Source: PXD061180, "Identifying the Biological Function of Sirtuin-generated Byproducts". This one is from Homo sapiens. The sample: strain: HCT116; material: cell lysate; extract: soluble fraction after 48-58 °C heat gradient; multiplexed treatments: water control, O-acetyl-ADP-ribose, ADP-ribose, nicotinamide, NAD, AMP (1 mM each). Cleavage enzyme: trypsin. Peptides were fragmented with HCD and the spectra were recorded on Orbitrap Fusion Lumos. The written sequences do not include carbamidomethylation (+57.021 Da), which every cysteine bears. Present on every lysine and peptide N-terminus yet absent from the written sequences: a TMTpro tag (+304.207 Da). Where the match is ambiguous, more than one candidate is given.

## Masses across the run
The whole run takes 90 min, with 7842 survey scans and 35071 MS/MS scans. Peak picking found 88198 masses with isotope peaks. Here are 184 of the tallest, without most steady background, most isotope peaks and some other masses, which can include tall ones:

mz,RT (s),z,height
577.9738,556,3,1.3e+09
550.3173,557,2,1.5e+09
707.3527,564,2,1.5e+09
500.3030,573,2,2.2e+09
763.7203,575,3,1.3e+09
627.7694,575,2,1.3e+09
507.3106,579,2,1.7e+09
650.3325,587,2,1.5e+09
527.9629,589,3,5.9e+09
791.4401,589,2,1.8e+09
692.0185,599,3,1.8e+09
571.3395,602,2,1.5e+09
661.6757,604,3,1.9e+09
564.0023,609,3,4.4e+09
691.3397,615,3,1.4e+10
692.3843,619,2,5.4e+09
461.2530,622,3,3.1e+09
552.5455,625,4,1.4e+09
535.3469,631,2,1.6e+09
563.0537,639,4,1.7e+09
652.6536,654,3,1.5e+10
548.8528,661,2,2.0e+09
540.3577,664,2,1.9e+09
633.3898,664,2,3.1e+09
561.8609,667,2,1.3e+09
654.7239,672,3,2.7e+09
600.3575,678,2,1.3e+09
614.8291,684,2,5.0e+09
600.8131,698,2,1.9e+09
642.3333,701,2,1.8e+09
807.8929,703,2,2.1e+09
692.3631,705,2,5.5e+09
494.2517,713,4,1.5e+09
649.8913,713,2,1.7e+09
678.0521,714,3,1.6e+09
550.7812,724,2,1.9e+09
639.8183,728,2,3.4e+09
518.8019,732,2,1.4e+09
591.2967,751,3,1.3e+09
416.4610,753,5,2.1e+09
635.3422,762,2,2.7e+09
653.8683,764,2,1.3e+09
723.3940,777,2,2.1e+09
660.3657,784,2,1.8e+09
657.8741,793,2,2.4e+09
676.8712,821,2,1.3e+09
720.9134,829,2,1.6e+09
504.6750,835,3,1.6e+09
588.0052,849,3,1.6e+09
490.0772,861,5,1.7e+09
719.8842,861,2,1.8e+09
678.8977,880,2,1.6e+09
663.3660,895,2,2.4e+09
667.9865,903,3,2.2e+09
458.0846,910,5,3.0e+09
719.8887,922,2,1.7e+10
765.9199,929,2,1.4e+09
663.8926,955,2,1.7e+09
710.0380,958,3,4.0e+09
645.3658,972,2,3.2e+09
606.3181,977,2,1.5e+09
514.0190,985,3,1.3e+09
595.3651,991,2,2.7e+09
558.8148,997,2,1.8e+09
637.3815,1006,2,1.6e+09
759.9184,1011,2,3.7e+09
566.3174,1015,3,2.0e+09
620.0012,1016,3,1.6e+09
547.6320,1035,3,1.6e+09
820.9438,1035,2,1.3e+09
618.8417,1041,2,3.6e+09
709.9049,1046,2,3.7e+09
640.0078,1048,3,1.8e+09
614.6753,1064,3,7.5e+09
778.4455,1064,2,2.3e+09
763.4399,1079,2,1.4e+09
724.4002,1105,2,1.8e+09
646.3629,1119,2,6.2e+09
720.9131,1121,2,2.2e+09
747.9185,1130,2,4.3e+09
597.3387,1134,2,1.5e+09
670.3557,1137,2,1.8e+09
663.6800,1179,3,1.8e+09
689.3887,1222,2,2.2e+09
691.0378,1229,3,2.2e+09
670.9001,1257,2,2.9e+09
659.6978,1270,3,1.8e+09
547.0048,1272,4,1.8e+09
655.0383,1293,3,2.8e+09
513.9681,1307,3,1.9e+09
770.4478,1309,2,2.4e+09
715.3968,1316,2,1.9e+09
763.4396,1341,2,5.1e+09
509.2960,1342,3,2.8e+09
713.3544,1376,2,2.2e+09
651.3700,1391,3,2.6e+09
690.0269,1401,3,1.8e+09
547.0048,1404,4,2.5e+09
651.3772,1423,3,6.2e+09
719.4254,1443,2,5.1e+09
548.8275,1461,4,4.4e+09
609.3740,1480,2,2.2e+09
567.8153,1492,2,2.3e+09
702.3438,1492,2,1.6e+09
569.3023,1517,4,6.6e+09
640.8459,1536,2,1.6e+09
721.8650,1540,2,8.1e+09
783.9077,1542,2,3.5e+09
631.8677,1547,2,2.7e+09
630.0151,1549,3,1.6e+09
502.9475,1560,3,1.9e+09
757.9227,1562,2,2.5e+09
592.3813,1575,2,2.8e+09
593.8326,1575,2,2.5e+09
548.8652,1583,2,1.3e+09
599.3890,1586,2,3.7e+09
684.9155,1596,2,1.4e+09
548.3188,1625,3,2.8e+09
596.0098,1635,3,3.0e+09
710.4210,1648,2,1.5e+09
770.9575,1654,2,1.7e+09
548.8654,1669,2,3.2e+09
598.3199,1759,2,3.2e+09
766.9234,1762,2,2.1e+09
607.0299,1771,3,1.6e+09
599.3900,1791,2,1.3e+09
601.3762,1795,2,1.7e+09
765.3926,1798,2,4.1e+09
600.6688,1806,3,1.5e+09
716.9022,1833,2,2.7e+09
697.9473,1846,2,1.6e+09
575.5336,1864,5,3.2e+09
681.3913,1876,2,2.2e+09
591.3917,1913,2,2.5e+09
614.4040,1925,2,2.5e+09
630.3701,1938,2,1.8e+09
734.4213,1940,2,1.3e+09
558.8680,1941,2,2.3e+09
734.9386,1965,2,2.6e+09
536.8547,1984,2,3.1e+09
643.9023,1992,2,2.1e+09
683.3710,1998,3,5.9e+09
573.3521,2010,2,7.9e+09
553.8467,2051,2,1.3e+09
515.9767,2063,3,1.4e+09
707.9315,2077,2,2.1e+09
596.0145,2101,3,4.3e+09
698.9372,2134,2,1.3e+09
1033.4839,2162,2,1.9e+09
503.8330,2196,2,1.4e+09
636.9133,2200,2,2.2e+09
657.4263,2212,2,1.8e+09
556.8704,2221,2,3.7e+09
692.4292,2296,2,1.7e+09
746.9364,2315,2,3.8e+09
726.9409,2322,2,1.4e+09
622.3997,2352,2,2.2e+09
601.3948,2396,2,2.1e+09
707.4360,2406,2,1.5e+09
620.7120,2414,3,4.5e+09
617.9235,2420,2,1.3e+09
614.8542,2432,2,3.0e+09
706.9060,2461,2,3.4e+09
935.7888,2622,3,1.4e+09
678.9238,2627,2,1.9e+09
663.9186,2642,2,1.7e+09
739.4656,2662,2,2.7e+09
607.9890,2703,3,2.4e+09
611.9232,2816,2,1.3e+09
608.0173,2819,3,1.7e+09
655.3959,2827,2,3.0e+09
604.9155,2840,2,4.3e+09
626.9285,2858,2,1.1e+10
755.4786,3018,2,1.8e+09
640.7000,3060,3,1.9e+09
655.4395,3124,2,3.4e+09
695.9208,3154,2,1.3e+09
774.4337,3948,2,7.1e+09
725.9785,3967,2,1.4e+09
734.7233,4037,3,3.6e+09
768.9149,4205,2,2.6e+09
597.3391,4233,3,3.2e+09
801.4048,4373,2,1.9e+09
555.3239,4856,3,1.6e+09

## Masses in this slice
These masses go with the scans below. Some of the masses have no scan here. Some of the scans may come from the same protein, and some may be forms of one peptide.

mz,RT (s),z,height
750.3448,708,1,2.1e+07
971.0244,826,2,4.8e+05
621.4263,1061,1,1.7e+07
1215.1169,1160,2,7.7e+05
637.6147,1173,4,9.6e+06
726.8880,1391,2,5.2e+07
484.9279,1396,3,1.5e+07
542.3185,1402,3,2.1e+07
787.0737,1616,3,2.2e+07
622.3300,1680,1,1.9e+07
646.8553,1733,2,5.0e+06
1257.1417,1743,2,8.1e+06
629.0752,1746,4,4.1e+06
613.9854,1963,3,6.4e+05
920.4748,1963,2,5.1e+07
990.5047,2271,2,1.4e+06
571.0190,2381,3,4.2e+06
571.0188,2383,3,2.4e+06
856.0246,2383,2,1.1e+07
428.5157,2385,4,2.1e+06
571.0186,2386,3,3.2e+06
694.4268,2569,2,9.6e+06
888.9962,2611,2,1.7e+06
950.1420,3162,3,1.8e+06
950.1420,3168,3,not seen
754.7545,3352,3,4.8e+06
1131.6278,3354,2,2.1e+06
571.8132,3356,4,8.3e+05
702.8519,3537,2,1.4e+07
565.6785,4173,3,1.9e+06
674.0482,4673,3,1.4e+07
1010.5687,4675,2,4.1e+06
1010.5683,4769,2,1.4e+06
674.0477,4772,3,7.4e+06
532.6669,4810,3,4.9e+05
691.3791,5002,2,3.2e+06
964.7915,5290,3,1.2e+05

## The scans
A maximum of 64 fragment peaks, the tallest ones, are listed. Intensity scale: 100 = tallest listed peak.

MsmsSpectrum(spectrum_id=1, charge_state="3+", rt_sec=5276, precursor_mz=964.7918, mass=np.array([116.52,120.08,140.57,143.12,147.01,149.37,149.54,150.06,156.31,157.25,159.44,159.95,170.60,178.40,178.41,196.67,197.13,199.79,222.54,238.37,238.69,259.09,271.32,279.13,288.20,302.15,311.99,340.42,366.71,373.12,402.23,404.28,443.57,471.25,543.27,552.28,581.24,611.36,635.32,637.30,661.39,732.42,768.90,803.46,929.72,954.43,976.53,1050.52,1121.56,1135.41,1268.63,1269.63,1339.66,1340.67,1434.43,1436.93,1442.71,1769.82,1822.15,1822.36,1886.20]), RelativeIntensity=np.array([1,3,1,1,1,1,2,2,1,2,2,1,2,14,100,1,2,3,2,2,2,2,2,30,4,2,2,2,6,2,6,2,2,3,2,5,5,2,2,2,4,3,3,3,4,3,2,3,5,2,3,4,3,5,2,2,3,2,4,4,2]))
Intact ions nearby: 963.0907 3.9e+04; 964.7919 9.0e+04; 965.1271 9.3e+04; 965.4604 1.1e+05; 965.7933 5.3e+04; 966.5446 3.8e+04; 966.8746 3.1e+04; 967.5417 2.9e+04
Peak assignments:
| m/z | ion |
|---|---|
| 279.13 | y2 |
| 404.28 | b1 |
| 661.39 | b3 |
| 732.42 | b4 |
| 803.46 | b5 |
| 1050.52 | b7 |
| 1121.56 | b8 |
| 1268.63 | b9 |
| 1339.66 | b10 |
| 120.08 | Imm-F |
| 1269.63 | b9 13C |
Sequence: VQEAACSAFATLEEEACTELVPY (0.90)

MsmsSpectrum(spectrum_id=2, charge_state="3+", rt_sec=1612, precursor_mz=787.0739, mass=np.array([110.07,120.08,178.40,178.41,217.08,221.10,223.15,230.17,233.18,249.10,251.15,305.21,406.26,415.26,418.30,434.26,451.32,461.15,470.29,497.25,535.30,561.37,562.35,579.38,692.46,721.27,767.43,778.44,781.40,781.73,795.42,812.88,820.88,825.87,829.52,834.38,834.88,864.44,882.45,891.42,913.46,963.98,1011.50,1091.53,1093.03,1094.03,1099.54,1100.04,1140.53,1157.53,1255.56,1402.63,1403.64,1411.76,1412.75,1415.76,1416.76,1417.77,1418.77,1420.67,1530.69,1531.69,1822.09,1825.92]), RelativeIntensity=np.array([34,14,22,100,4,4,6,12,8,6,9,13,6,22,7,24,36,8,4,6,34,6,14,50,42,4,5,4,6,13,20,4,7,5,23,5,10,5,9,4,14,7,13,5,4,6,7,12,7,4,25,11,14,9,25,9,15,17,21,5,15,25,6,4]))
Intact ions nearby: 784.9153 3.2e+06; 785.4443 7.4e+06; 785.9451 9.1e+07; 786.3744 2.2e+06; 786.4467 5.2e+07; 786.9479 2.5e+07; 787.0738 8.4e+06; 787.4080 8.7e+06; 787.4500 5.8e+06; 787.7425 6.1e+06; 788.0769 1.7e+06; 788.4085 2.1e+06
Peak assignments:
| m/z | ion |
|---|---|
| 451.32 | y1 |
| 579.38 | y2 |
| 692.46 | y3 |
| 829.52 | y4 |
| 415.26 | y4++ |
| 864.44 | y11++ |
| 434.26 | b1 |
| 535.30 | b2 |
| 795.42 | b4 |
| 882.45 | b5 |
| 1011.50 | b6 |
| 1140.53 | b7 |
| 1255.56 | b8 |
| 1402.63 | b9 |
| 1530.69 | b10 |
| 834.38 | b11++ |
| 561.37 | y2-H2O |
| 562.35 | y2-NH3 |
| 825.87 | b11-NH3++ |
| 406.26 | a1 |
| 767.43 | a4 |
| 781.40 | precursor-NH3+++ |
| 217.08 | SE internal |
| 223.15 | HL-CO internal |
| 251.15 | HL internal |
| 461.15 | SEED internal |
| 721.27 | PYSEED internal |
| 110.07 | Imm-H |
| 120.08 | Imm-F |
| 305.21 | tag ion |
| 781.73 | precursor-NH3+++ 13C |
| 834.88 | b11++ 13C |
| 1403.64 | b9 13C |
| 1531.69 | b10 13C |
Sequence: ETPYSEEDFQHLQK (0.99)

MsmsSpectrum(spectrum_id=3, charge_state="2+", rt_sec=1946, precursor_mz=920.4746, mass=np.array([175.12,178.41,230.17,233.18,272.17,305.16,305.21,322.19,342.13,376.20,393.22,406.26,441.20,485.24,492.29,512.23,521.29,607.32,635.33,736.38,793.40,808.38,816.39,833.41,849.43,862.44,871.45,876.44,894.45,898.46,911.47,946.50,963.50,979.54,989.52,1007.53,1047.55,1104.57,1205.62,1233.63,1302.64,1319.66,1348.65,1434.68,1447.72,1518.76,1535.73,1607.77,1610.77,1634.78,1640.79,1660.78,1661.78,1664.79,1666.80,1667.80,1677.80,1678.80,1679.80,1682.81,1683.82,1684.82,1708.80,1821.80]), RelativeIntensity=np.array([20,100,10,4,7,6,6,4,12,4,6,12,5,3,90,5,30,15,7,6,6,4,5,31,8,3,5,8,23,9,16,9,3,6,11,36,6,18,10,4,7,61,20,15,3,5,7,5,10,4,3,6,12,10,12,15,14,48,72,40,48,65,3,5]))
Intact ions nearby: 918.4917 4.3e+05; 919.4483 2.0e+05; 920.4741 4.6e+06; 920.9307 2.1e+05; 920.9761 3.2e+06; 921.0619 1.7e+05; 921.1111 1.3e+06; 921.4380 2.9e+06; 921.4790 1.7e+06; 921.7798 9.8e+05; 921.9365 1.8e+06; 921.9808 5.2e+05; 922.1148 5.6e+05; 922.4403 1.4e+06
Peak assignments:
| m/z | ion |
|---|---|
| 175.12 | y1 |
| 322.19 | y2 |
| 393.22 | y3 |
| 492.29 | y4 |
| 607.32 | y5 |
| 833.41 | y7 |
| 946.50 | y8 |
| 1047.55 | y9 |
| 1205.62 | y11 |
| 1319.66 | y12 |
| 1434.68 | y13 |
| 406.26 | b1 |
| 521.29 | b2 |
| 635.33 | b3 |
| 736.38 | b4 |
| 793.40 | b5 |
| 894.45 | b6 |
| 1007.53 | b7 |
| 1233.63 | b9 |
| 1348.65 | b10 |
| 1447.72 | b11 |
| 1518.76 | b12 |
| 305.16 | y2-NH3 |
| 376.20 | y3-NH3 |
| 816.39 | y7-NH3 |
| 1302.64 | y12-NH3 |
| 876.44 | b6-H2O |
| 989.52 | b7-H2O |
| 979.54 | a7 |
| 911.47 | precursor-H2O++ |
| 342.13 | PED internal |
| 441.20 | PEDV internal |
| 512.23 | PEDVA internal |
| 305.21 | tag ion |
Sequence: TDNTGTLPEDVAFR (0.99)

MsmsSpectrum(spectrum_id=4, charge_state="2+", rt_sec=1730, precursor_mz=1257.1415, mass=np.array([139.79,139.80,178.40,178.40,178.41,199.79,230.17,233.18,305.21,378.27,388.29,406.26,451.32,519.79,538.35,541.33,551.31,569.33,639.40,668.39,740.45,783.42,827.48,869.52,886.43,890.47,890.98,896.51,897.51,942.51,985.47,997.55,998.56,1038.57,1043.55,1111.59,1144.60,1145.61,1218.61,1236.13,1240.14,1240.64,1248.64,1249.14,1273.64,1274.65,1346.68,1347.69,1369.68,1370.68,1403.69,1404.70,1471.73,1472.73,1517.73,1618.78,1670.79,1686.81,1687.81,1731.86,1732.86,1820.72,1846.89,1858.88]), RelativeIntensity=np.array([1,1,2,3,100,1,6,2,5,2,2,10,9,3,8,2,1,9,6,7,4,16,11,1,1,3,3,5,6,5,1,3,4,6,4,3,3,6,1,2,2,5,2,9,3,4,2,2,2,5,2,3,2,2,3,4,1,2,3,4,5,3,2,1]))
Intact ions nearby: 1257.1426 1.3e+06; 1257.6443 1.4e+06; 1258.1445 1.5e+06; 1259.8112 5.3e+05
Peak assignments:
| m/z | ion |
|---|---|
| 451.32 | y1 |
| 538.35 | y2 |
| 639.40 | y3 |
| 740.45 | y4 |
| 827.48 | y5 |
| 942.51 | y6 |
| 1043.55 | y7 |
| 1144.60 | y8 |
| 1273.64 | y9 |
| 406.26 | b1 |
| 569.33 | b2 |
| 668.39 | b3 |
| 783.42 | b4 |
| 896.51 | b5 |
| 997.55 | b6 |
| 1111.59 | b7 |
| 1240.64 | b8 |
| 1369.68 | b9 |
| 1686.81 | b12 |
| 551.31 | b2-H2O |
| 378.27 | a1 |
| 541.33 | a2 |
| 1248.64 | precursor-NH3++ |
| 305.21 | tag ion |
| 897.51 | b5 13C |
| 998.56 | b6 13C |
| 1274.65 | y9 13C |
| 1687.81 | b12 13C |
Sequence: TYVDLTNEETTDSTTSK (0.99)

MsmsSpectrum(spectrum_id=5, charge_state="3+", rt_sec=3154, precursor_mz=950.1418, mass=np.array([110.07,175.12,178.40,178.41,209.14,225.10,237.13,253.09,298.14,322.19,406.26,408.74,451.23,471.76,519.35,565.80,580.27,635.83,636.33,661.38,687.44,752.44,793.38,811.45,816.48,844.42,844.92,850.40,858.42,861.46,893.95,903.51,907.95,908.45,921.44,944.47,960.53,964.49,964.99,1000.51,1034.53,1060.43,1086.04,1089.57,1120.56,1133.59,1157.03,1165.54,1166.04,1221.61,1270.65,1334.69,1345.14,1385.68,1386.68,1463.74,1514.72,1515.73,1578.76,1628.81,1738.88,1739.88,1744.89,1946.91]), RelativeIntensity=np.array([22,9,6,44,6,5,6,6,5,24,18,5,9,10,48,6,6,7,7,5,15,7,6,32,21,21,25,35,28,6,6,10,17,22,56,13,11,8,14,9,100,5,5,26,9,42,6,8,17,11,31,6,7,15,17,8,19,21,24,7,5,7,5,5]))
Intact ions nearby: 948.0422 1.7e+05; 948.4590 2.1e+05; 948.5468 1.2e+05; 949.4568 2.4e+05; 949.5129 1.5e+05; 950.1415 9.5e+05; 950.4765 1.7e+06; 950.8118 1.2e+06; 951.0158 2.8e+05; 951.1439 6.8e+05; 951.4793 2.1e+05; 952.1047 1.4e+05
Peak assignments:
| m/z | ion |
|---|---|
| 175.12 | y1 |
| 322.19 | y2 |
| 451.23 | y3 |
| 580.27 | y4 |
| 793.38 | y6 |
| 850.40 | y7 |
| 921.44 | y8 |
| 1034.53 | y9 |
| 1133.59 | y10 |
| 1270.65 | y11 |
| 635.83 | y11++ |
| 1385.68 | y12 |
| 1514.72 | y13 |
| 1165.54 | y21++ |
| 406.26 | b1 |
| 519.35 | b2 |
| 687.44 | b4 |
| 816.48 | b5 |
| 903.51 | b6 |
| 960.53 | b7 |
| 1120.56 | b8 |
| 1221.61 | b9 |
| 1334.69 | b10 |
| 1463.74 | b11 |
| 1578.76 | b12 |
| 858.42 | b13++ |
| 907.95 | b14++ |
| 964.49 | b15++ |
| 1157.03 | y21-NH3++ |
| 944.47 | precursor-NH3+++ |
| 209.14 | HV-CO internal |
| 225.10 | DH-CO internal |
| 237.13 | HV internal |
| 253.09 | DH internal |
| 298.14 | PAE internal |
| 110.07 | Imm-H |
| 636.33 | y11++ 13C |
| 908.45 | b14++ 13C |
| 964.99 | b15++ 13C |
| 1166.04 | y21++ 13C |
| 1386.68 | y12 13C |
| 1515.73 | y13 13C |
Sequence: TLPAESGCTIEDHVIAGNVEEFR (0.99)

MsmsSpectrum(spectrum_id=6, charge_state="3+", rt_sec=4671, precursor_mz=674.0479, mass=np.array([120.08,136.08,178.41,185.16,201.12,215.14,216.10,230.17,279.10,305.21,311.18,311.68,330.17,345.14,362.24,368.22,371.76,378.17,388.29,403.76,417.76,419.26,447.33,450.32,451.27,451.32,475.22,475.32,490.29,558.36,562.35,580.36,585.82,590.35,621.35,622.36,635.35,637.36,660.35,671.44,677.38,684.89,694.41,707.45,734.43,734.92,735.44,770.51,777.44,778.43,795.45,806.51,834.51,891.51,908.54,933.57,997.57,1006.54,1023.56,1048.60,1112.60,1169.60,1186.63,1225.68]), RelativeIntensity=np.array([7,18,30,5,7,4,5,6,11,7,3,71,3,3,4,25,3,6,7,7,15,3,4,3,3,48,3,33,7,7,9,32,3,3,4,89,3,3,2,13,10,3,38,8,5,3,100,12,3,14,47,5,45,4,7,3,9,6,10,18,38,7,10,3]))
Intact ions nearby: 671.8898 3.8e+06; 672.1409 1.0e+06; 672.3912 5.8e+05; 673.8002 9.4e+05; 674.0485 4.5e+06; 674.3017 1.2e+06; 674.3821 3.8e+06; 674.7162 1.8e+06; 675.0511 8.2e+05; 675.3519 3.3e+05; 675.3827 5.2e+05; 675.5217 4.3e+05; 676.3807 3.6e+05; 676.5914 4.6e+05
Peak assignments:
| m/z | ion |
|---|---|
| 451.32 | y1 |
| 580.36 | y2 |
| 694.41 | y3 |
| 795.45 | y4 |
| 908.54 | y5 |
| 1023.56 | y6 |
| 1186.63 | y7 |
| 362.24 | b1 |
| 475.32 | b2 |
| 622.36 | b3 |
| 735.44 | b4 |
| 834.51 | b5 |
| 997.57 | b6 |
| 1112.60 | b7 |
| 1225.68 | b8 |
| 562.35 | y2-H2O |
| 677.38 | y3-NH3 |
| 777.44 | y4-H2O |
| 778.43 | y4-NH3 |
| 891.51 | y5-NH3 |
| 1006.54 | y6-NH3 |
| 1169.60 | y7-NH3 |
| 558.36 | b3-CH4SO |
| 671.44 | b4-CH4SO |
| 770.51 | b5-CH4SO |
| 933.57 | b6-CH4SO |
| 1048.60 | b7-CH4SO |
| 447.33 | a2 |
| 707.45 | a4 |
| 806.51 | a5 |
| 215.14 | IT internal |
| 216.10 | TN internal |
| 279.10 | YD internal |
| 330.17 | DIT internal |
| 345.14 | TNE internal |
| 378.17 | VYD internal |
| 136.08 | Imm-Y |
| 305.21 | tag ion |
Sequence: GIM[+15.9949]LVYDITNEK (0.99)

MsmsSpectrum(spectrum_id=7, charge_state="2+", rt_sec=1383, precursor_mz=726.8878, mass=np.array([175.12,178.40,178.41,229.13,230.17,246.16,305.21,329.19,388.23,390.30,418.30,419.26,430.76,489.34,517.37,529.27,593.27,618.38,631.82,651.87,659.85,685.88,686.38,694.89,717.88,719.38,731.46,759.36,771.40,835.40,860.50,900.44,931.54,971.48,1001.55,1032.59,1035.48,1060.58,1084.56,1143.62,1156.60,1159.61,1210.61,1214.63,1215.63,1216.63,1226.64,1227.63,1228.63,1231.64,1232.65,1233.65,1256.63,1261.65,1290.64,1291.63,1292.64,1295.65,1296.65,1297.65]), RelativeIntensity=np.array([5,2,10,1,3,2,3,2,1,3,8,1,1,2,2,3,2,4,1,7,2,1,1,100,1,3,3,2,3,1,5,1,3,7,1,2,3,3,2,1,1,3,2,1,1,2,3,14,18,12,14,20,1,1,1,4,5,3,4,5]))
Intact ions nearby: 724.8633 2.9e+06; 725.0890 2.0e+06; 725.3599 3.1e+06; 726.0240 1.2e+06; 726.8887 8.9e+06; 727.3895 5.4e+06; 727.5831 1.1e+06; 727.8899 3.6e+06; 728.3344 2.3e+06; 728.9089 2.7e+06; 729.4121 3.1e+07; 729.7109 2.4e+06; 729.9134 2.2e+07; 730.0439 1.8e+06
Peak assignments:
| m/z | ion |
|---|---|
| 175.12 | y1 |
| 246.16 | y2 |
| 593.27 | y5 |
| 835.40 | y7 |
| 1035.48 | y9 |
| 418.30 | b1 |
| 489.34 | b2 |
| 618.38 | b3 |
| 731.46 | b4 |
| 860.50 | b5 |
| 931.54 | b6 |
| 1060.58 | b7 |
| 229.13 | y2-NH3 |
| 329.19 | y3-CH4SO |
| 529.27 | y5-CH4SO |
| 771.40 | y7-CH4SO |
| 900.44 | y8-CH4SO |
| 971.48 | y9-CH4SO |
| 1143.62 | b8-CH4SO |
| 390.30 | a1 |
| 1032.59 | a7 |
| 694.89 | precursor-CH4SO++ |
| 717.88 | precursor-H2O++ |
| 305.21 | tag ion |
Sequence: IAEIEAEM[+15.9949]AR (0.90)

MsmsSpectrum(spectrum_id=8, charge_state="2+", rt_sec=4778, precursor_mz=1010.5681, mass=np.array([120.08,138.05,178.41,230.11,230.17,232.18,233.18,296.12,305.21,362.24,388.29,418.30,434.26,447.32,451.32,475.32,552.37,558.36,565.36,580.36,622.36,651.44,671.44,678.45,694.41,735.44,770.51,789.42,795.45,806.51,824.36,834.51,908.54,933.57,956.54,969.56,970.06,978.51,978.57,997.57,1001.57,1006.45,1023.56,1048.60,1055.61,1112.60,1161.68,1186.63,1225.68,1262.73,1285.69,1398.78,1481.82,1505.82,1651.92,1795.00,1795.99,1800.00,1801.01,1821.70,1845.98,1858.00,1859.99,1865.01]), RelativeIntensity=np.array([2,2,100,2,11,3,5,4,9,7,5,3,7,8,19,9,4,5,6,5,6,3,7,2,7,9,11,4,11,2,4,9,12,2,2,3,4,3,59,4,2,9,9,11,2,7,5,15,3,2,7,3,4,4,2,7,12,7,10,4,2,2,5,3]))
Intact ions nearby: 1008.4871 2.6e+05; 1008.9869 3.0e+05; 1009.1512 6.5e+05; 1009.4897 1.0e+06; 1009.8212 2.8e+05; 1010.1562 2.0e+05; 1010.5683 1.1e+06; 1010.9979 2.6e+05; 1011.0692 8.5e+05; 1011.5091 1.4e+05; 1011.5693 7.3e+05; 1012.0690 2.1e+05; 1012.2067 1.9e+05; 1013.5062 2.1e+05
Same neutral mass as scan 6, in a different charge state, but 2 min later. Shared peaks include that scan's b8, y1, y2, y3, y4, y5, y6 and y7.
Peak assignments:
| m/z | ion |
|---|---|
| 451.32 | y1 |
| 580.36 | y2 |
| 694.41 | y3 |
| 795.45 | y4 |
| 908.54 | y5 |
| 1023.56 | y6 |
| 1186.63 | y7 |
| 1285.69 | y8 |
| 1398.78 | y9 |
| 362.24 | b1 |
| 475.32 | b2 |
| 622.36 | b3 |
| 735.44 | b4 |
| 834.51 | b5 |
| 997.57 | b6 |
| 1112.60 | b7 |
| 1225.68 | b8 |
| 1481.82 | y10-CH4SO |
| 558.36 | b3-CH4SO |
| 671.44 | b4-CH4SO |
| 770.51 | b5-CH4SO |
| 933.57 | b6-CH4SO |
| 1048.60 | b7-CH4SO |
| 1161.68 | b8-CH4SO |
| 1262.73 | b9-CH4SO |
| 1505.82 | b11-CH4SO |
| 447.32 | a2 |
| 806.51 | a5 |
| 978.57 | precursor-CH4SO++ |
| 1001.57 | precursor-H2O++ |
| 305.21 | tag ion |
Sequence: GIM[+15.9949]LVYDITNEK (0.99)

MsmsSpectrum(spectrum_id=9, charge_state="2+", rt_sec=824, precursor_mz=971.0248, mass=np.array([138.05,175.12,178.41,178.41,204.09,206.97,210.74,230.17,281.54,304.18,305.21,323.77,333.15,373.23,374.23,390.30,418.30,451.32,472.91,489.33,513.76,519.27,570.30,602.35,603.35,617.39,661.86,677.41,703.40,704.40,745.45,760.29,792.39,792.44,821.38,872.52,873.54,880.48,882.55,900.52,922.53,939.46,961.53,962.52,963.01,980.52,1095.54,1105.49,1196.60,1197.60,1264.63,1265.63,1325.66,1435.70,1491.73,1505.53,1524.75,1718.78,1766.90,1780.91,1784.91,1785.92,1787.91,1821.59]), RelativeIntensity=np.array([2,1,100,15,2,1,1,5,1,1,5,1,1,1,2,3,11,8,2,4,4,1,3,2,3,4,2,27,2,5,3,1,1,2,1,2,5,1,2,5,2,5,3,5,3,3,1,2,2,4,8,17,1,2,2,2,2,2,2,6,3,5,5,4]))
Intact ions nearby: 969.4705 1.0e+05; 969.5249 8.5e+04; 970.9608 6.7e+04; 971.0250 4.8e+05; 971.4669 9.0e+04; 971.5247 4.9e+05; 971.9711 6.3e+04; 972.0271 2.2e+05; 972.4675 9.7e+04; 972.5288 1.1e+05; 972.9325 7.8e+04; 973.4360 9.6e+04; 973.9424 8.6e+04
Peak assignments:
| m/z | ion |
|---|---|
| 451.32 | y1 |
| 677.41 | y3 |
| 792.44 | y4 |
| 980.52 | y6 |
| 1095.54 | y7 |
| 1196.60 | y8 |
| 418.30 | b1 |
| 489.33 | b2 |
| 617.39 | b3 |
| 745.45 | b4 |
| 961.53 | b6 |
| 1264.63 | b9 |
| 390.30 | a1 |
| 305.21 | tag ion |
Sequence: IAQQTDTSDPEK (0.99)

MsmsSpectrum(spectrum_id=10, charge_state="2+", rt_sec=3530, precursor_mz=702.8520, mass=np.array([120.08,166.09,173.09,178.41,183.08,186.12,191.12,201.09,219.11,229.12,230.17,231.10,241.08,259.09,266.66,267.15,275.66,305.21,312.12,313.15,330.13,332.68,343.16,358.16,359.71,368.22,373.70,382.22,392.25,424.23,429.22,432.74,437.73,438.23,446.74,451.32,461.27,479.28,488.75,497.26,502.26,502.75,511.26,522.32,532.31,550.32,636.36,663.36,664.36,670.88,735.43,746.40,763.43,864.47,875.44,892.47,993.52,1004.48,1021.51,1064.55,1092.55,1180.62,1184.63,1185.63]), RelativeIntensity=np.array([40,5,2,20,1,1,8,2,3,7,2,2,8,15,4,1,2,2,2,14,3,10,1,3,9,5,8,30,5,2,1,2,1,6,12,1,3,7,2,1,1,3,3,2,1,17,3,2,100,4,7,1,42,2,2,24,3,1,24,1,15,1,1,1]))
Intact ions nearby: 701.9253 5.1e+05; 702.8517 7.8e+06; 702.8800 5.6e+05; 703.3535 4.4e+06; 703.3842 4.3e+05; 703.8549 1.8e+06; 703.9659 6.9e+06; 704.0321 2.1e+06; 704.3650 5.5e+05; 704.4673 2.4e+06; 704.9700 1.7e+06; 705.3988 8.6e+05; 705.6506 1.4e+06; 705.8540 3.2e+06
Peak assignments:
| m/z | ion |
|---|---|
| 166.09 | y1 |
| 313.15 | y2 |
| 392.25 | b1 |
| 479.28 | b2 |
| 550.32 | b3 |
| 664.36 | b4 |
| 763.43 | b5 |
| 892.47 | b6 |
| 1021.51 | b7 |
| 1092.55 | b8 |
| 461.27 | b2-H2O |
| 532.31 | b3-H2O |
| 746.40 | b5-NH3 |
| 875.44 | b6-NH3 |
| 1004.48 | b7-NH3 |
| 522.32 | a3 |
| 636.36 | a4 |
| 735.43 | a5 |
| 864.47 | a6 |
| 993.52 | a7 |
| 1064.55 | a8 |
| 173.09 | EA-CO internal |
| 183.08 | EA-H2O internal |
| 191.12 | AF-CO internal |
| 201.09 | EA internal |
| 219.11 | AF internal |
| 229.12 | VE internal |
| 231.10 | EE-CO internal |
| 241.08 | EE-H2O internal |
| 259.09 | EE internal |
| 312.12 | EEA-H2O internal |
| 330.13 | EEA internal |
| 343.16 | NVE internal |
| 358.16 | VEE internal |
| 120.08 | Imm-F |
| 305.21 | tag ion |
Sequence: SSANVEEAFF (0.99)

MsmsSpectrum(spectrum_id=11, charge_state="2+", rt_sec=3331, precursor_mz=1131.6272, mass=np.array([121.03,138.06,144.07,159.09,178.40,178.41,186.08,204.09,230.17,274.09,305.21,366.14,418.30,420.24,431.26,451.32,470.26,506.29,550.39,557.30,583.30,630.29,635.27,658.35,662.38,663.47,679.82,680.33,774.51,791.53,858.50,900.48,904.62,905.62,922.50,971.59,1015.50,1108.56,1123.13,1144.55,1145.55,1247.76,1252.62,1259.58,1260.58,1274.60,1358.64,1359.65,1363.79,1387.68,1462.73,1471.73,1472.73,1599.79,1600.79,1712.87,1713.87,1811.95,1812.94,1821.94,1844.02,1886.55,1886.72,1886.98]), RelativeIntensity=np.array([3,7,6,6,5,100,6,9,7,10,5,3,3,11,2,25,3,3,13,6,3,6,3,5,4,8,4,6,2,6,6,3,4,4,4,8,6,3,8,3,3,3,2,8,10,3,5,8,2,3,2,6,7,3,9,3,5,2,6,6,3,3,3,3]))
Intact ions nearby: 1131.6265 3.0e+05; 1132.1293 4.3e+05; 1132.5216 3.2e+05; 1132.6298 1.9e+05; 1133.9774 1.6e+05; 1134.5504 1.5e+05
Peak assignments:
| m/z | ion |
|---|---|
| 451.32 | y1 |
| 550.39 | y2 |
| 663.47 | y3 |
| 791.53 | y4 |
| 904.62 | y5 |
| 1247.76 | y8 |
| 420.24 | b1 |
| 557.30 | b2 |
| 658.35 | b3 |
| 900.48 | b5 |
| 1015.50 | b6 |
| 1144.55 | b7 |
| 1259.58 | b8 |
| 630.29 | b8++ |
| 1358.64 | b9 |
| 679.82 | b9++ |
| 1471.73 | b10 |
| 1599.79 | b11 |
| 1712.87 | b12 |
| 1811.95 | b13 |
| 774.51 | y4-NH3 |
| 1123.13 | precursor-NH3++ |
| 305.21 | tag ion |
| 680.33 | b9++ 13C |
| 905.62 | y5 13C |
| 1145.55 | b7 13C |
| 1260.58 | b8 13C |
| 1359.65 | b9 13C |
| 1472.73 | b10 13C |
| 1713.87 | b12 13C |
Sequence: DHTLEDEDVIQIVK (0.99)

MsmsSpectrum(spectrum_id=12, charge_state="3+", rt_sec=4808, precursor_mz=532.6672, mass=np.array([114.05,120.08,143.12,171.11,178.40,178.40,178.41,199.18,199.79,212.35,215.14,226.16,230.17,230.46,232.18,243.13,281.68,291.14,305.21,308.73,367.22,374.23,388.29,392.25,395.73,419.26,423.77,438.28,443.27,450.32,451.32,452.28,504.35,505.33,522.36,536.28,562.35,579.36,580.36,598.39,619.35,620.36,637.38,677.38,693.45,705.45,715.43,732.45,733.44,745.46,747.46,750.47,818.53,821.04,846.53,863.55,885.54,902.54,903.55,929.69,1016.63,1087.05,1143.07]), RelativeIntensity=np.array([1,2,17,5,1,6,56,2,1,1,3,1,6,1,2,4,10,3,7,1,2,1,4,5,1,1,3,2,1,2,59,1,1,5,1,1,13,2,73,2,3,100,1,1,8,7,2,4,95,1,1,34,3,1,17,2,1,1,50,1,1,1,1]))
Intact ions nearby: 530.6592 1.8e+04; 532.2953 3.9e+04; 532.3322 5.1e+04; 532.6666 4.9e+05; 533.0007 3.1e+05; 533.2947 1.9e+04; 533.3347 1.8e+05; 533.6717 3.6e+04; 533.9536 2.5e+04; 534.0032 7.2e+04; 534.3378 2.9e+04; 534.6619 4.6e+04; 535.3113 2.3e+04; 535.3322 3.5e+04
Peak assignments:
| m/z | ion |
|---|---|
| 451.32 | y1 |
| 226.16 | y1++ |
| 580.36 | y2 |
| 693.45 | y3 |
| 750.47 | y4 |
| 863.55 | y5 |
| 392.25 | b1 |
| 505.33 | b2 |
| 620.36 | b3 |
| 733.44 | b4 |
| 846.53 | b5 |
| 903.55 | b6 |
| 1016.63 | b7 |
| 562.35 | y2-H2O |
| 281.68 | y2-H2O++ |
| 732.45 | y4-H2O |
| 367.22 | y4-NH3++ |
| 423.77 | y5-NH3++ |
| 715.43 | b4-H2O |
| 885.54 | b6-H2O |
| 705.45 | a4 |
| 818.53 | a5 |
| 143.12 | LG-CO internal |
| 171.11 | LG internal |
| 215.14 | LE-CO internal |
| 243.13 | LE internal |
| 305.21 | tag ion |
Sequence: SLDLLGLEK (0.99)

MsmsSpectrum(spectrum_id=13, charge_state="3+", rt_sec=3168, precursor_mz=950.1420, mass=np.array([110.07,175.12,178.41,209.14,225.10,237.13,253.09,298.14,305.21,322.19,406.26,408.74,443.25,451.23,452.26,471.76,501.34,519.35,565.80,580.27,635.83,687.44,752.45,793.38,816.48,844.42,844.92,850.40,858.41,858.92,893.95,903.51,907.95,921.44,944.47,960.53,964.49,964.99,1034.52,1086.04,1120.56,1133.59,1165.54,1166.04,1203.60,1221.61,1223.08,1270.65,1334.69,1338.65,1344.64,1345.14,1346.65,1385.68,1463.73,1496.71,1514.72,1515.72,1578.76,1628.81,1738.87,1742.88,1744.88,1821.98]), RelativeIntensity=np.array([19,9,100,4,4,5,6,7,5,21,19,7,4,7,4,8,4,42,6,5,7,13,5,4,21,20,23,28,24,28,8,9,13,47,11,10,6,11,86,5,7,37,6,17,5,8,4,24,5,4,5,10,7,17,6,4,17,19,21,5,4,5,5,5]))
Same precursor as scan 5 and at about the same time. Shared peaks include that scan's y8, y9, y10, y11, y11++, y12, y13 and y21++.
Peak assignments:
| m/z | ion |
|---|---|
| 175.12 | y1 |
| 322.19 | y2 |
| 451.23 | y3 |
| 580.27 | y4 |
| 793.38 | y6 |
| 850.40 | y7 |
| 921.44 | y8 |
| 1034.52 | y9 |
| 1133.59 | y10 |
| 1270.65 | y11 |
| 635.83 | y11++ |
| 1385.68 | y12 |
| 1514.72 | y13 |
| 1165.54 | y21++ |
| 406.26 | b1 |
| 519.35 | b2 |
| 687.44 | b4 |
| 816.48 | b5 |
| 903.51 | b6 |
| 960.53 | b7 |
| 1120.56 | b8 |
| 1221.61 | b9 |
| 1334.69 | b10 |
| 1463.73 | b11 |
| 1578.76 | b12 |
| 858.41 | b13++ |
| 907.95 | b14++ |
| 964.49 | b15++ |
| 1496.71 | y13-H2O |
| 501.34 | b2-H2O |
| 1203.60 | b9-H2O |
| 944.47 | precursor-NH3+++ |
| 209.14 | HV-CO internal |
| 225.10 | DH-CO internal |
| 237.13 | HV internal |
| 253.09 | DH internal |
| 298.14 | PAE internal |
| 110.07 | Imm-H |
| 305.21 | tag ion |
| 858.92 | b13++ 13C |
| 964.99 | b15++ 13C |
| 1515.72 | y13 13C |
Sequence: TLPAESGCTIEDHVIAGNVEEFR (0.99)

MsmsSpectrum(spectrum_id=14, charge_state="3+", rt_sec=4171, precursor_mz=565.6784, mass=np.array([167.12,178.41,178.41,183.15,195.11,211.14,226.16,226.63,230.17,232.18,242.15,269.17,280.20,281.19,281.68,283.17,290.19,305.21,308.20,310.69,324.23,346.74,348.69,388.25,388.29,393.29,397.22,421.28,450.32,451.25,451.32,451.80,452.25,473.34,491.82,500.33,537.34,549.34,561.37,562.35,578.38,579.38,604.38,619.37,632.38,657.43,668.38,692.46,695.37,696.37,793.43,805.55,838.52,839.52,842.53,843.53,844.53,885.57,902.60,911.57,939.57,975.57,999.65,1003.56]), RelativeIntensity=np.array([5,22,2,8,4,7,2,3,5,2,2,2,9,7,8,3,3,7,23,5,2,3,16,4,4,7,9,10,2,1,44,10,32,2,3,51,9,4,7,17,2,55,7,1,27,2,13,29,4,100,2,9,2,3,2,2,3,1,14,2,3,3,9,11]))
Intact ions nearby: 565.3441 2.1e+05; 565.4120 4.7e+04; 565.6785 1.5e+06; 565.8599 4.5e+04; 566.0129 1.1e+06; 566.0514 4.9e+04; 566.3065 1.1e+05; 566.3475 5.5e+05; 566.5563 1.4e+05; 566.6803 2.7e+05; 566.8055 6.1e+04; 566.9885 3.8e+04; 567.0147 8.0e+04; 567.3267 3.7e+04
Peak assignments:
| m/z | ion |
|---|---|
| 451.32 | y1 |
| 226.16 | y1++ |
| 579.38 | y2 |
| 290.19 | y2++ |
| 692.46 | y3 |
| 346.74 | y3++ |
| 805.55 | y4 |
| 902.60 | y5 |
| 451.80 | y5++ |
| 999.65 | y6 |
| 500.33 | y6++ |
| 452.25 | b1 |
| 696.37 | b3 |
| 793.43 | b4 |
| 1003.56 | b6 |
| 561.37 | y2-H2O |
| 562.35 | y2-NH3 |
| 281.68 | y2-NH3++ |
| 885.57 | y5-NH3 |
| 491.82 | y6-NH3++ |
| 632.38 | b3-CH4SO |
| 939.57 | b6-CH4SO |
| 537.34 | a2 |
| 668.38 | a3 |
| 975.57 | a6 |
| 167.12 | PP-CO internal |
| 183.15 | PL-CO internal |
| 195.11 | PP internal |
| 211.14 | PL internal |
| 242.15 | IQ internal |
| 308.20 | PPL internal |
| 324.23 | PLI internal |
| 421.28 | PPLI internal |
| 549.34 | PPLIQ internal |
| 305.21 | tag ion |
Sequence: M[+15.9949]LMPPLIQK (0.95); else MLM[+15.9949]PPLIQK (0.05)
Positional isomers that this scan does not fully resolve.

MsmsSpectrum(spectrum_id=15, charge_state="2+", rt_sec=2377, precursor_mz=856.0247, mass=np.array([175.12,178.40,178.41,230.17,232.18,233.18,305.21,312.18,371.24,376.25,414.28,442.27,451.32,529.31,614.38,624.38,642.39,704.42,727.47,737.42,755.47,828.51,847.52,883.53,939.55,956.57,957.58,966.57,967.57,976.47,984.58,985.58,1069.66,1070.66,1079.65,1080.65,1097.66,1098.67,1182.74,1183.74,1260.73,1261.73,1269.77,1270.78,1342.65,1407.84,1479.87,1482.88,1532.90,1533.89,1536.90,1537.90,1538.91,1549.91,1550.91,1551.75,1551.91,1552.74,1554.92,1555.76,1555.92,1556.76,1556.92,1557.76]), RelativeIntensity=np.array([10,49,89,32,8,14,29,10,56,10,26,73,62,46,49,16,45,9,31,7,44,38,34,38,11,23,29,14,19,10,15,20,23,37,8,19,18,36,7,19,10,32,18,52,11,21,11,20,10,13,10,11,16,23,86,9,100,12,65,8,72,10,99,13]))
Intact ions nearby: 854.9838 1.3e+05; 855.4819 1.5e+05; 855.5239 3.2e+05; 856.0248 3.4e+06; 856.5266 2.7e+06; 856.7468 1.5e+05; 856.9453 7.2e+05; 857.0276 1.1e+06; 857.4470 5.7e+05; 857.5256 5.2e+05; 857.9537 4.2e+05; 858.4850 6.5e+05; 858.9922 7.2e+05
Peak assignments:
| m/z | ion |
|---|---|
| 451.32 | y1 |
| 614.38 | y2 |
| 727.47 | y3 |
| 828.51 | y4 |
| 956.57 | y5 |
| 1069.66 | y6 |
| 1182.74 | y7 |
| 1269.77 | y8 |
| 442.27 | b1 |
| 529.31 | b2 |
| 642.39 | b3 |
| 755.47 | b4 |
| 883.53 | b5 |
| 984.58 | b6 |
| 1097.66 | b7 |
| 1260.73 | b8 |
| 939.55 | y5-NH3 |
| 624.38 | b3-H2O |
| 966.57 | b6-H2O |
| 1079.65 | b7-H2O |
| 414.28 | a1 |
| 305.21 | tag ion |
Sequence: HSLLQTLYK (0.99)
Further peaks fit a co-eluting peptide: AVFDETYPDPVR (2+, m/z 856.94): y1 175.12, y3 371.24, b4 737.42, y8 976.47, b9 1342.65

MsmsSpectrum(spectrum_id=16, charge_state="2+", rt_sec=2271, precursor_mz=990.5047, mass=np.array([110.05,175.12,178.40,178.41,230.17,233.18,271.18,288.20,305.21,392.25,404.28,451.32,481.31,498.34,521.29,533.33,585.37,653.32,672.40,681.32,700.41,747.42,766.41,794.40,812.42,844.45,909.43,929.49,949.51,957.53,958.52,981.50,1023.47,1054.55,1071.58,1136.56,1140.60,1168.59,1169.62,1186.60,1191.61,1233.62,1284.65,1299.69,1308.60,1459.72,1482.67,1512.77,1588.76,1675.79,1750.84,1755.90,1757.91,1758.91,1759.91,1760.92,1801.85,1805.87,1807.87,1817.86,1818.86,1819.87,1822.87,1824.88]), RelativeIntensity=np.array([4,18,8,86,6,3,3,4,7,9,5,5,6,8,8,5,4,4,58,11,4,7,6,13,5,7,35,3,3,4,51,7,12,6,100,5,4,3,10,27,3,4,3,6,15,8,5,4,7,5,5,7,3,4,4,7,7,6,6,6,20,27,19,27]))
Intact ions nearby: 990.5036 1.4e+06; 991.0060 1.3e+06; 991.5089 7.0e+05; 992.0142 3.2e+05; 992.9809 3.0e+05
Peak assignments:
| m/z | ion |
|---|---|
| 175.12 | y1 |
| 288.20 | y2 |
| 498.34 | y4 |
| 585.37 | y5 |
| 672.40 | y6 |
| 844.45 | y8 |
| 957.53 | y9 |
| 1071.58 | y10 |
| 1186.60 | y11 |
| 1299.69 | y12 |
| 1459.72 | y13 |
| 1588.76 | y14 |
| 392.25 | b1 |
| 521.29 | b2 |
| 681.32 | b3 |
| 794.40 | b4 |
| 909.43 | b5 |
| 1023.47 | b6 |
| 1136.56 | b7 |
| 1308.60 | b9 |
| 1482.67 | b11 |
| 271.18 | y2-NH3 |
| 481.31 | y4-NH3 |
| 1054.55 | y10-NH3 |
| 1168.59 | y11-H2O |
| 1675.79 | b13-NH3 |
| 653.32 | a3 |
| 766.41 | a4 |
| 981.50 | precursor-H2O++ |
| 305.21 | tag ion |
Sequence: SECLN[+0.9840]NIGDSSPLIR (0.99)

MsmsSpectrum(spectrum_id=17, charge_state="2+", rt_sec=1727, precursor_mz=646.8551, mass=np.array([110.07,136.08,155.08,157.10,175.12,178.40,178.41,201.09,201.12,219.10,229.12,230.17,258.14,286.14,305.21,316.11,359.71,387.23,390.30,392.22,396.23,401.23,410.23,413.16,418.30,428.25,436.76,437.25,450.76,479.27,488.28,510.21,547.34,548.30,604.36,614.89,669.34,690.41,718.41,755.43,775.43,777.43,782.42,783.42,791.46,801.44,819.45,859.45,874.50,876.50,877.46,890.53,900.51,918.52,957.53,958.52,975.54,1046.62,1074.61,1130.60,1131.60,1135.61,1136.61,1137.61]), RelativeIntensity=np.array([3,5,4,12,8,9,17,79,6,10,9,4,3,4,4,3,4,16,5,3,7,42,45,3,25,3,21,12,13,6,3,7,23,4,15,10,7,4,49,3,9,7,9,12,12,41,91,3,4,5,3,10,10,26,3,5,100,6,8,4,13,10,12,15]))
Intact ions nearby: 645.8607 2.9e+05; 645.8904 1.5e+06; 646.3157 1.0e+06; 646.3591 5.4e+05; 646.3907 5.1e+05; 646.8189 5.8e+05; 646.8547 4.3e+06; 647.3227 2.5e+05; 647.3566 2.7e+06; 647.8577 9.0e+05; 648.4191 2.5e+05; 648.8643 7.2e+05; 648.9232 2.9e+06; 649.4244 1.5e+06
Peak assignments:
| m/z | ion |
|---|---|
| 219.10 | y2 |
| 418.30 | b1 |
| 547.34 | b2 |
| 604.36 | b3 |
| 718.41 | b4 |
| 819.45 | b5 |
| 918.52 | b6 |
| 975.54 | b7 |
| 1074.61 | b8 |
| 201.09 | y2-H2O |
| 801.44 | b5-H2O |
| 900.51 | b6-H2O |
| 957.53 | b7-H2O |
| 958.52 | b7-NH3 |
| 390.30 | a1 |
| 690.41 | a4 |
| 791.46 | a5 |
| 890.53 | a6 |
| 1046.62 | a8 |
| 157.10 | VG internal |
| 201.12 | TV internal |
| 229.12 | VE internal |
| 258.14 | TVG internal |
| 286.14 | GVE internal |
| 305.21 | tag ion |
Sequence: LEGNTVGVEA (0.99)

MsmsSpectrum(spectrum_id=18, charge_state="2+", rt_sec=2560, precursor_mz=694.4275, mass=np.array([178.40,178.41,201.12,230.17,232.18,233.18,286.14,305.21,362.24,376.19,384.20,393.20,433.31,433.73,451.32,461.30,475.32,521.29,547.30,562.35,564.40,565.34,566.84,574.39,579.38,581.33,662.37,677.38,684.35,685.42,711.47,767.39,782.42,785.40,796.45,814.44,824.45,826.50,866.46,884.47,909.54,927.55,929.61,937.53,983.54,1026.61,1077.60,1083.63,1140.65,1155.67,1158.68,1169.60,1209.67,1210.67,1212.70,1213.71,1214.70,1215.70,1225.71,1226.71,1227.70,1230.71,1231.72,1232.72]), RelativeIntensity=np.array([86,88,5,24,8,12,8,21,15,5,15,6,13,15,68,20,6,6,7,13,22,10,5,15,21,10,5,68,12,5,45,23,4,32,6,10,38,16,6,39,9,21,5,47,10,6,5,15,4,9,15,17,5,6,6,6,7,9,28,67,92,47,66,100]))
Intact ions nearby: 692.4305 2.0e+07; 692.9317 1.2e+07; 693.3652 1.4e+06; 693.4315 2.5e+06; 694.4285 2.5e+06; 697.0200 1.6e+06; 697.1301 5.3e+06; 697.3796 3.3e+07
Peak assignments:
| m/z | ion |
|---|---|
| 451.32 | y1 |
| 564.40 | y2 |
| 711.47 | y3 |
| 826.50 | y4 |
| 927.55 | y5 |
| 1026.61 | y6 |
| 362.24 | b1 |
| 461.30 | b2 |
| 562.35 | b3 |
| 677.38 | b4 |
| 824.45 | b5 |
| 937.53 | b6 |
| 909.54 | y5-H2O |
| 433.31 | a2 |
| 796.45 | a5 |
| 685.42 | precursor-H2O++ |
| 305.21 | tag ion |
Sequence: GVTDFIK (0.99)

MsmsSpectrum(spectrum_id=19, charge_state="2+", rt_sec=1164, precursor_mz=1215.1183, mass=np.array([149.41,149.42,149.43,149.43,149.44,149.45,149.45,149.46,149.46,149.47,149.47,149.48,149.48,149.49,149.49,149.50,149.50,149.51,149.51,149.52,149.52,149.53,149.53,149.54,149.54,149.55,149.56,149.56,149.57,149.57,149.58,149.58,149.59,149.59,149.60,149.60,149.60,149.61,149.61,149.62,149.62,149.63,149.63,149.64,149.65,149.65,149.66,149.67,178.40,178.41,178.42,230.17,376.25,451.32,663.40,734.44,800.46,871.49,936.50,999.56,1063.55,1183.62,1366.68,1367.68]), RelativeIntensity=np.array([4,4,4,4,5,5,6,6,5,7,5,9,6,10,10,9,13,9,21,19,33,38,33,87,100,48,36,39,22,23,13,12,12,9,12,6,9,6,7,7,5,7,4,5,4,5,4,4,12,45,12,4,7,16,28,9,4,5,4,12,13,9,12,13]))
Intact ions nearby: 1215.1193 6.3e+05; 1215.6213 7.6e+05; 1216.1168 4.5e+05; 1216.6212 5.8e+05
Peak assignments:
| m/z | ion |
|---|---|
| 451.32 | y1 |
| 663.40 | y3 |
| 734.44 | y4 |
| 1366.68 | y9 |
| 376.25 | b1 |
| 1063.55 | b7 |
| 800.46 | b5-CH4SO |
| 871.49 | b6-CH4SO |
| 999.56 | b7-CH4SO |
| 1367.68 | y9 13C |
Sequence: AM[+15.9949]LNNAQPDQYEAPDK (0.40)

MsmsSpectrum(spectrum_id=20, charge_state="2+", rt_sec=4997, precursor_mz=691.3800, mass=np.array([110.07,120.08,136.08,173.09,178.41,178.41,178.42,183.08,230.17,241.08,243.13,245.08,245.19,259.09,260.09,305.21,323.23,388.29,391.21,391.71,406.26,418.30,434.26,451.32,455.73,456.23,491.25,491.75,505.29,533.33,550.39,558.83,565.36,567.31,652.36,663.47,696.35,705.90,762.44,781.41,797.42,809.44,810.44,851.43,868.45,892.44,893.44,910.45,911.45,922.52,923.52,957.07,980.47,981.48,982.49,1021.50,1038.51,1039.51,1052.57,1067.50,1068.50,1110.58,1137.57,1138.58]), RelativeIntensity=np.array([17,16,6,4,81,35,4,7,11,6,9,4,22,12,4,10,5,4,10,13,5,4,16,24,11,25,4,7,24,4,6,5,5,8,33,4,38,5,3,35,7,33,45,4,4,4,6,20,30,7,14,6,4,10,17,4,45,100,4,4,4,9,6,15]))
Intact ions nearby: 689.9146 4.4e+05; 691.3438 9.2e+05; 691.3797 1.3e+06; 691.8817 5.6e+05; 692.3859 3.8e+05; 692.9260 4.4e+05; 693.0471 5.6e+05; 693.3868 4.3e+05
Peak assignments:
| m/z | ion |
|---|---|
| 245.19 | y2 |
| 434.26 | b1 |
| 505.29 | b2 |
| 652.36 | b3 |
| 781.41 | b4 |
| 910.45 | b5 |
| 981.48 | b6 |
| 1038.51 | b7 |
| 1137.57 | b8 |
| 892.44 | b5-H2O |
| 406.26 | a1 |
| 120.08 | Imm-F |
| 305.21 | tag ion |
Sequence: EAFEEAGVLL (0.99)

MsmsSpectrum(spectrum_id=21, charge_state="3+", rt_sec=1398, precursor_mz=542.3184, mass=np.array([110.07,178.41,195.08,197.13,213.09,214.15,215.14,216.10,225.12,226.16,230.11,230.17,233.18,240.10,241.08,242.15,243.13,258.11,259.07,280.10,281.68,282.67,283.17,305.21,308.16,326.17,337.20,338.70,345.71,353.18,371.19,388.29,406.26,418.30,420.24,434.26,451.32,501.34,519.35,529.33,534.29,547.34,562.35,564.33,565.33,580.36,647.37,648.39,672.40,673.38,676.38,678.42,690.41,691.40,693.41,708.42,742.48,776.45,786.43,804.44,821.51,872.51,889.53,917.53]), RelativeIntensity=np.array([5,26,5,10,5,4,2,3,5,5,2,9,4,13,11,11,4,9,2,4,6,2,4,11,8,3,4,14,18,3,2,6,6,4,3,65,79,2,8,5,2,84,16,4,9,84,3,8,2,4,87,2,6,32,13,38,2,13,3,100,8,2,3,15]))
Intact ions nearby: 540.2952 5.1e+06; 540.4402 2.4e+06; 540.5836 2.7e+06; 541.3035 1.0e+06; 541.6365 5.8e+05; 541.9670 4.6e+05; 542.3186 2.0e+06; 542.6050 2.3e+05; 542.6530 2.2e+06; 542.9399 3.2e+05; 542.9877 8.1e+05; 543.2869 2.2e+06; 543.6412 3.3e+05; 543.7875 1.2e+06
Peak assignments:
| m/z | ion |
|---|---|
| 451.32 | y1 |
| 226.16 | y1++ |
| 580.36 | y2 |
| 708.42 | y3 |
| 821.51 | y4 |
| 434.26 | b1 |
| 547.34 | b2 |
| 676.38 | b3 |
| 804.44 | b4 |
| 917.53 | b5 |
| 562.35 | y2-H2O |
| 281.68 | y2-H2O++ |
| 690.41 | y3-H2O |
| 691.40 | y3-NH3 |
| 345.71 | y3-H2O++ |
| 529.33 | b2-H2O |
| 786.43 | b4-H2O |
| 406.26 | a1 |
| 519.35 | a2 |
| 648.39 | a3 |
| 776.45 | a4 |
| 889.53 | a5 |
| 214.15 | QL-CO internal |
| 215.14 | IE-CO internal |
| 225.12 | IE-H2O internal |
| 230.11 | EQ-CO internal |
| 240.10 | EQ-H2O internal |
| 242.15 | QL internal |
| 243.13 | IE internal |
| 258.11 | EQ internal |
| 353.18 | IEQ-H2O internal |
| 371.19 | IEQ internal |
| 305.21 | tag ion |
Sequence: EIEQLQEK (0.99)

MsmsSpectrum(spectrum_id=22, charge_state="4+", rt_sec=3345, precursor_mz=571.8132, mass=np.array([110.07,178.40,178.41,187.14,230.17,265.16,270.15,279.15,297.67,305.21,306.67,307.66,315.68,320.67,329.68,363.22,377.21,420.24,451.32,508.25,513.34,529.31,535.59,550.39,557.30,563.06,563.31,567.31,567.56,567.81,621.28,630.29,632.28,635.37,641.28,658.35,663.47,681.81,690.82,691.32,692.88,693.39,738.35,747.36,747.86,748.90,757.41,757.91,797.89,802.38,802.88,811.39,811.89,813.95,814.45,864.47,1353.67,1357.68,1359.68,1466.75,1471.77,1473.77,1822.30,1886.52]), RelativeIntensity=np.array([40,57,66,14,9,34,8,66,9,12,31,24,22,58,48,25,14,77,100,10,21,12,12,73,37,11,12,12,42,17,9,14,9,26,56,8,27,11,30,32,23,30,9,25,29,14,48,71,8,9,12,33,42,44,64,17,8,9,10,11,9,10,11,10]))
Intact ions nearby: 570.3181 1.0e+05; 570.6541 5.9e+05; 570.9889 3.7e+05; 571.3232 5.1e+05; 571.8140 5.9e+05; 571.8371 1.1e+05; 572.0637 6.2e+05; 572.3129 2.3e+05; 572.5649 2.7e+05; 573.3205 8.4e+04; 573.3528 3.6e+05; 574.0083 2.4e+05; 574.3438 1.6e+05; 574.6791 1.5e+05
Relative to scan 11, this peptide measures about 21.98 Da heavier. The peaks in common include that scan's b1, b2, b3, y1, y2 and y3. Shifted by that mass, divided by the ion's charge: that scan's b8++ to 641.28, b9++ to 690.82.
Peak assignments:
| m/z | ion |
|---|---|
| 451.32 | y1 |
| 550.39 | y2 |
| 663.47 | y3 |
| 635.37 | y8++ |
| 692.88 | y9++ |
| 757.41 | y10++ |
| 813.95 | y11++ |
| 864.47 | y12++ |
| 420.24 | b1 |
| 557.30 | b2 |
| 279.15 | b2++ |
| 658.35 | b3 |
| 329.68 | b3++ |
| 508.25 | b6++ |
| 641.28 | b8++ |
| 690.82 | b9++ |
| 747.36 | b10++ |
| 811.39 | b11++ |
| 270.15 | b2-H2O++ |
| 320.67 | b3-H2O++ |
| 377.21 | b4-H2O++ |
| 632.28 | b8-H2O++ |
| 681.81 | b9-H2O++ |
| 738.35 | b10-H2O++ |
| 802.38 | b11-H2O++ |
| 529.31 | a2 |
| 567.31 | precursor-H2O++++ |
| 567.56 | precursor-NH3++++ |
| 110.07 | Imm-H |
| 305.21 | tag ion |
| 567.81 | precursor-NH3++++ 13C |
| 691.32 | b9++ 13C |
| 693.39 | y9++ 13C |
| 747.86 | b10++ 13C |
| 757.91 | y10++ 13C |
| 802.88 | b11-H2O++ 13C |
| 811.89 | b11++ 13C |
| 814.45 | y11++ 13C |
Sequence: DHTLEDEDVIQIVK, carrying a sodium ion in place of a proton (+21.982 Da) at an undetermined site (0.90)

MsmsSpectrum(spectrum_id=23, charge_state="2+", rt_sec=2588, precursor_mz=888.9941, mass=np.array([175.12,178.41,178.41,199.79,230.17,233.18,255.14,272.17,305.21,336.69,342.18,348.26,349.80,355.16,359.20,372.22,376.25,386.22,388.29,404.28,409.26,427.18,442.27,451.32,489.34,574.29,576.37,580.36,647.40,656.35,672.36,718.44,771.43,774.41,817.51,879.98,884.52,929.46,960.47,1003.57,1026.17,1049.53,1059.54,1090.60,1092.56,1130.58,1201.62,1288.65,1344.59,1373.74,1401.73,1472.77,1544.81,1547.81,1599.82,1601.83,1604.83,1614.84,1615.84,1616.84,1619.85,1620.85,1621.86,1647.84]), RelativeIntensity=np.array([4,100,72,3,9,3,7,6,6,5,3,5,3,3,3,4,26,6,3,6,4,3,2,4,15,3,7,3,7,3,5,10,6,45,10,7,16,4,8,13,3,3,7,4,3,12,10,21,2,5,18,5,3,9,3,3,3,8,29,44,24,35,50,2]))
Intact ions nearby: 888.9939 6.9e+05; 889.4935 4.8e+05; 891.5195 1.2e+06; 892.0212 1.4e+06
Peak assignments:
| m/z | ion |
|---|---|
| 175.12 | y1 |
| 272.17 | y2 |
| 359.20 | y3 |
| 574.29 | y5 |
| 774.41 | y7 |
| 960.47 | y9 |
| 1059.54 | y10 |
| 1130.58 | y11 |
| 1201.62 | y12 |
| 1288.65 | y13 |
| 1401.73 | y14 |
| 376.25 | b1 |
| 489.34 | b2 |
| 576.37 | b3 |
| 647.40 | b4 |
| 718.44 | b5 |
| 817.51 | b6 |
| 1003.57 | b8 |
| 1090.60 | b9 |
| 255.14 | y2-NH3 |
| 342.18 | y3-NH3 |
| 348.26 | a1 |
| 879.98 | precursor-H2O++ |
| 305.21 | tag ion |
Sequence: ALSAAVADSLTNSPR (0.99)

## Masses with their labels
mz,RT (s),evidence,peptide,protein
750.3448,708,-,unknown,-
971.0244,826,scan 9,IAQQTDTSDPEK,RANGAP1
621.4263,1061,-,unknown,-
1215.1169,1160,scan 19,AM[+15.9949]LNNAQPDQYEAPDK (only a guess),"TNPO1, if the peptide is right"
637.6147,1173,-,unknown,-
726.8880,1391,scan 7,IAEIEAEM[+15.9949]AR,DRG1
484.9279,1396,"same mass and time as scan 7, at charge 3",IAEIEAEM[+15.9949]AR,DRG1
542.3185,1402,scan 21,EIEQLQEK,MIS12
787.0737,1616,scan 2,ETPYSEEDFQHLQK,MIS12
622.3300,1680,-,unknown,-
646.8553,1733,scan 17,LEGNTVGVEA,RANGAP1
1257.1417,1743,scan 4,TYVDLTNEETTDSTTSK,TDP2
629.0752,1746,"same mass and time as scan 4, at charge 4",TYVDLTNEETTDSTTSK,TDP2
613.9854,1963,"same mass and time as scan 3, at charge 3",TDNTGTLPEDVAFR,NUDT19
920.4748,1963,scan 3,TDNTGTLPEDVAFR,NUDT19
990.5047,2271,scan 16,SECLN[+0.9840]NIGDSSPLIR,TNPO1
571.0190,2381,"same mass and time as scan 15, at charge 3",HSLLQTLYK,RANGAP1
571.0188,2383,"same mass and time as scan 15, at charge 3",HSLLQTLYK,RANGAP1
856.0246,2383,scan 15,HSLLQTLYK,RANGAP1
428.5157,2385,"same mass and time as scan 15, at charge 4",HSLLQTLYK,RANGAP1
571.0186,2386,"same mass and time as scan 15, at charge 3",HSLLQTLYK,RANGAP1
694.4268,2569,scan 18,GVTDFIK,TNPO1
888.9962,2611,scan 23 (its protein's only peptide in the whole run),ALSAAVADSLTNSPR,GSE1 (rests on one peptide)
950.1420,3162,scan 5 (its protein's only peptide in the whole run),TLPAESGCTIEDHVIAGNVEEFR,ATG4C (rests on one peptide)
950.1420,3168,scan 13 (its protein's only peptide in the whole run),TLPAESGCTIEDHVIAGNVEEFR,ATG4C (rests on one peptide)
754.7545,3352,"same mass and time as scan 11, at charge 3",DHTLEDEDVIQIVK,DRG1
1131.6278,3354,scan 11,DHTLEDEDVIQIVK,DRG1
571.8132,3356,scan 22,DHTLEDEDVIQIVK + a sodium ion in place of a proton (+21.982 Da) (site open),DRG1
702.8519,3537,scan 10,SSANVEEAFF,RAB8B
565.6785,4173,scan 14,M[+15.9949]LMPPLIQK (site uncertain),TNPO1
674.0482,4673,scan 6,GIM[+15.9949]LVYDITNEK,RAB8B (or a close relative)
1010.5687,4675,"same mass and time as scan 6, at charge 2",GIM[+15.9949]LVYDITNEK,RAB8B (or a close relative)
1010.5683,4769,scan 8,GIM[+15.9949]LVYDITNEK,RAB8B (or a close relative)
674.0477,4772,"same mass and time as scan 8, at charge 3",GIM[+15.9949]LVYDITNEK,RAB8B (or a close relative)
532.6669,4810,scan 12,SLDLLGLEK,TDP2
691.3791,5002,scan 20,EAFEEAGVLL,NUDT19
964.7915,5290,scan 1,VQEAACSAFATLEEEACTELVPY,TNPO1 (or a close relative)

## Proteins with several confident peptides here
- Scans 1, 14, 16 and 18: 4 peptides of Transportin-1 (TNPO1, Q92973). These scans cover residues 94-115, 504-526 and 572-580 of its 898 residues. 1 of the peptides could also come from a close relative. Scan 19 may belong here too.
- Scans 2 and 21: 2 peptides of Protein MIS12 homolog (MIS12, Q9H081). These scans cover residues 106-127 of its 205 residues.
- Scans 3 and 20: 2 peptides of Acyl-coenzyme A diphosphatase NUDT19 (NUDT19, A8MXV4). These scans cover residues 112-125 and 131-140 of its 375 residues.
- Scans 4 and 12: 2 peptides of Tyrosyl-DNA phosphodiesterase 2 (TDP2, O95551). These scans cover residues 83-99 and 333-341 of its 362 residues.
- Scans 6, 8 and 10: 2 peptides of Ras-related protein Rab-8B (RAB8B, Q92930). These scans cover residues 83-94 and 154-163 of its 207 residues. 1 of the peptides could also come from a close relative.
- Scans 7, 11 and 22: 2 peptides of Developmentally-regulated GTP-binding protein 1 (DRG1, Q9Y295). These scans cover residues 8-17 and 353-366 of its 367 residues.
- Scans 9, 15 and 17: 3 peptides of Ran GTPase-activating protein 1 (RANGAP1, P46060). These scans cover residues 56-65, 457-468 and 578-586 of its 587 residues.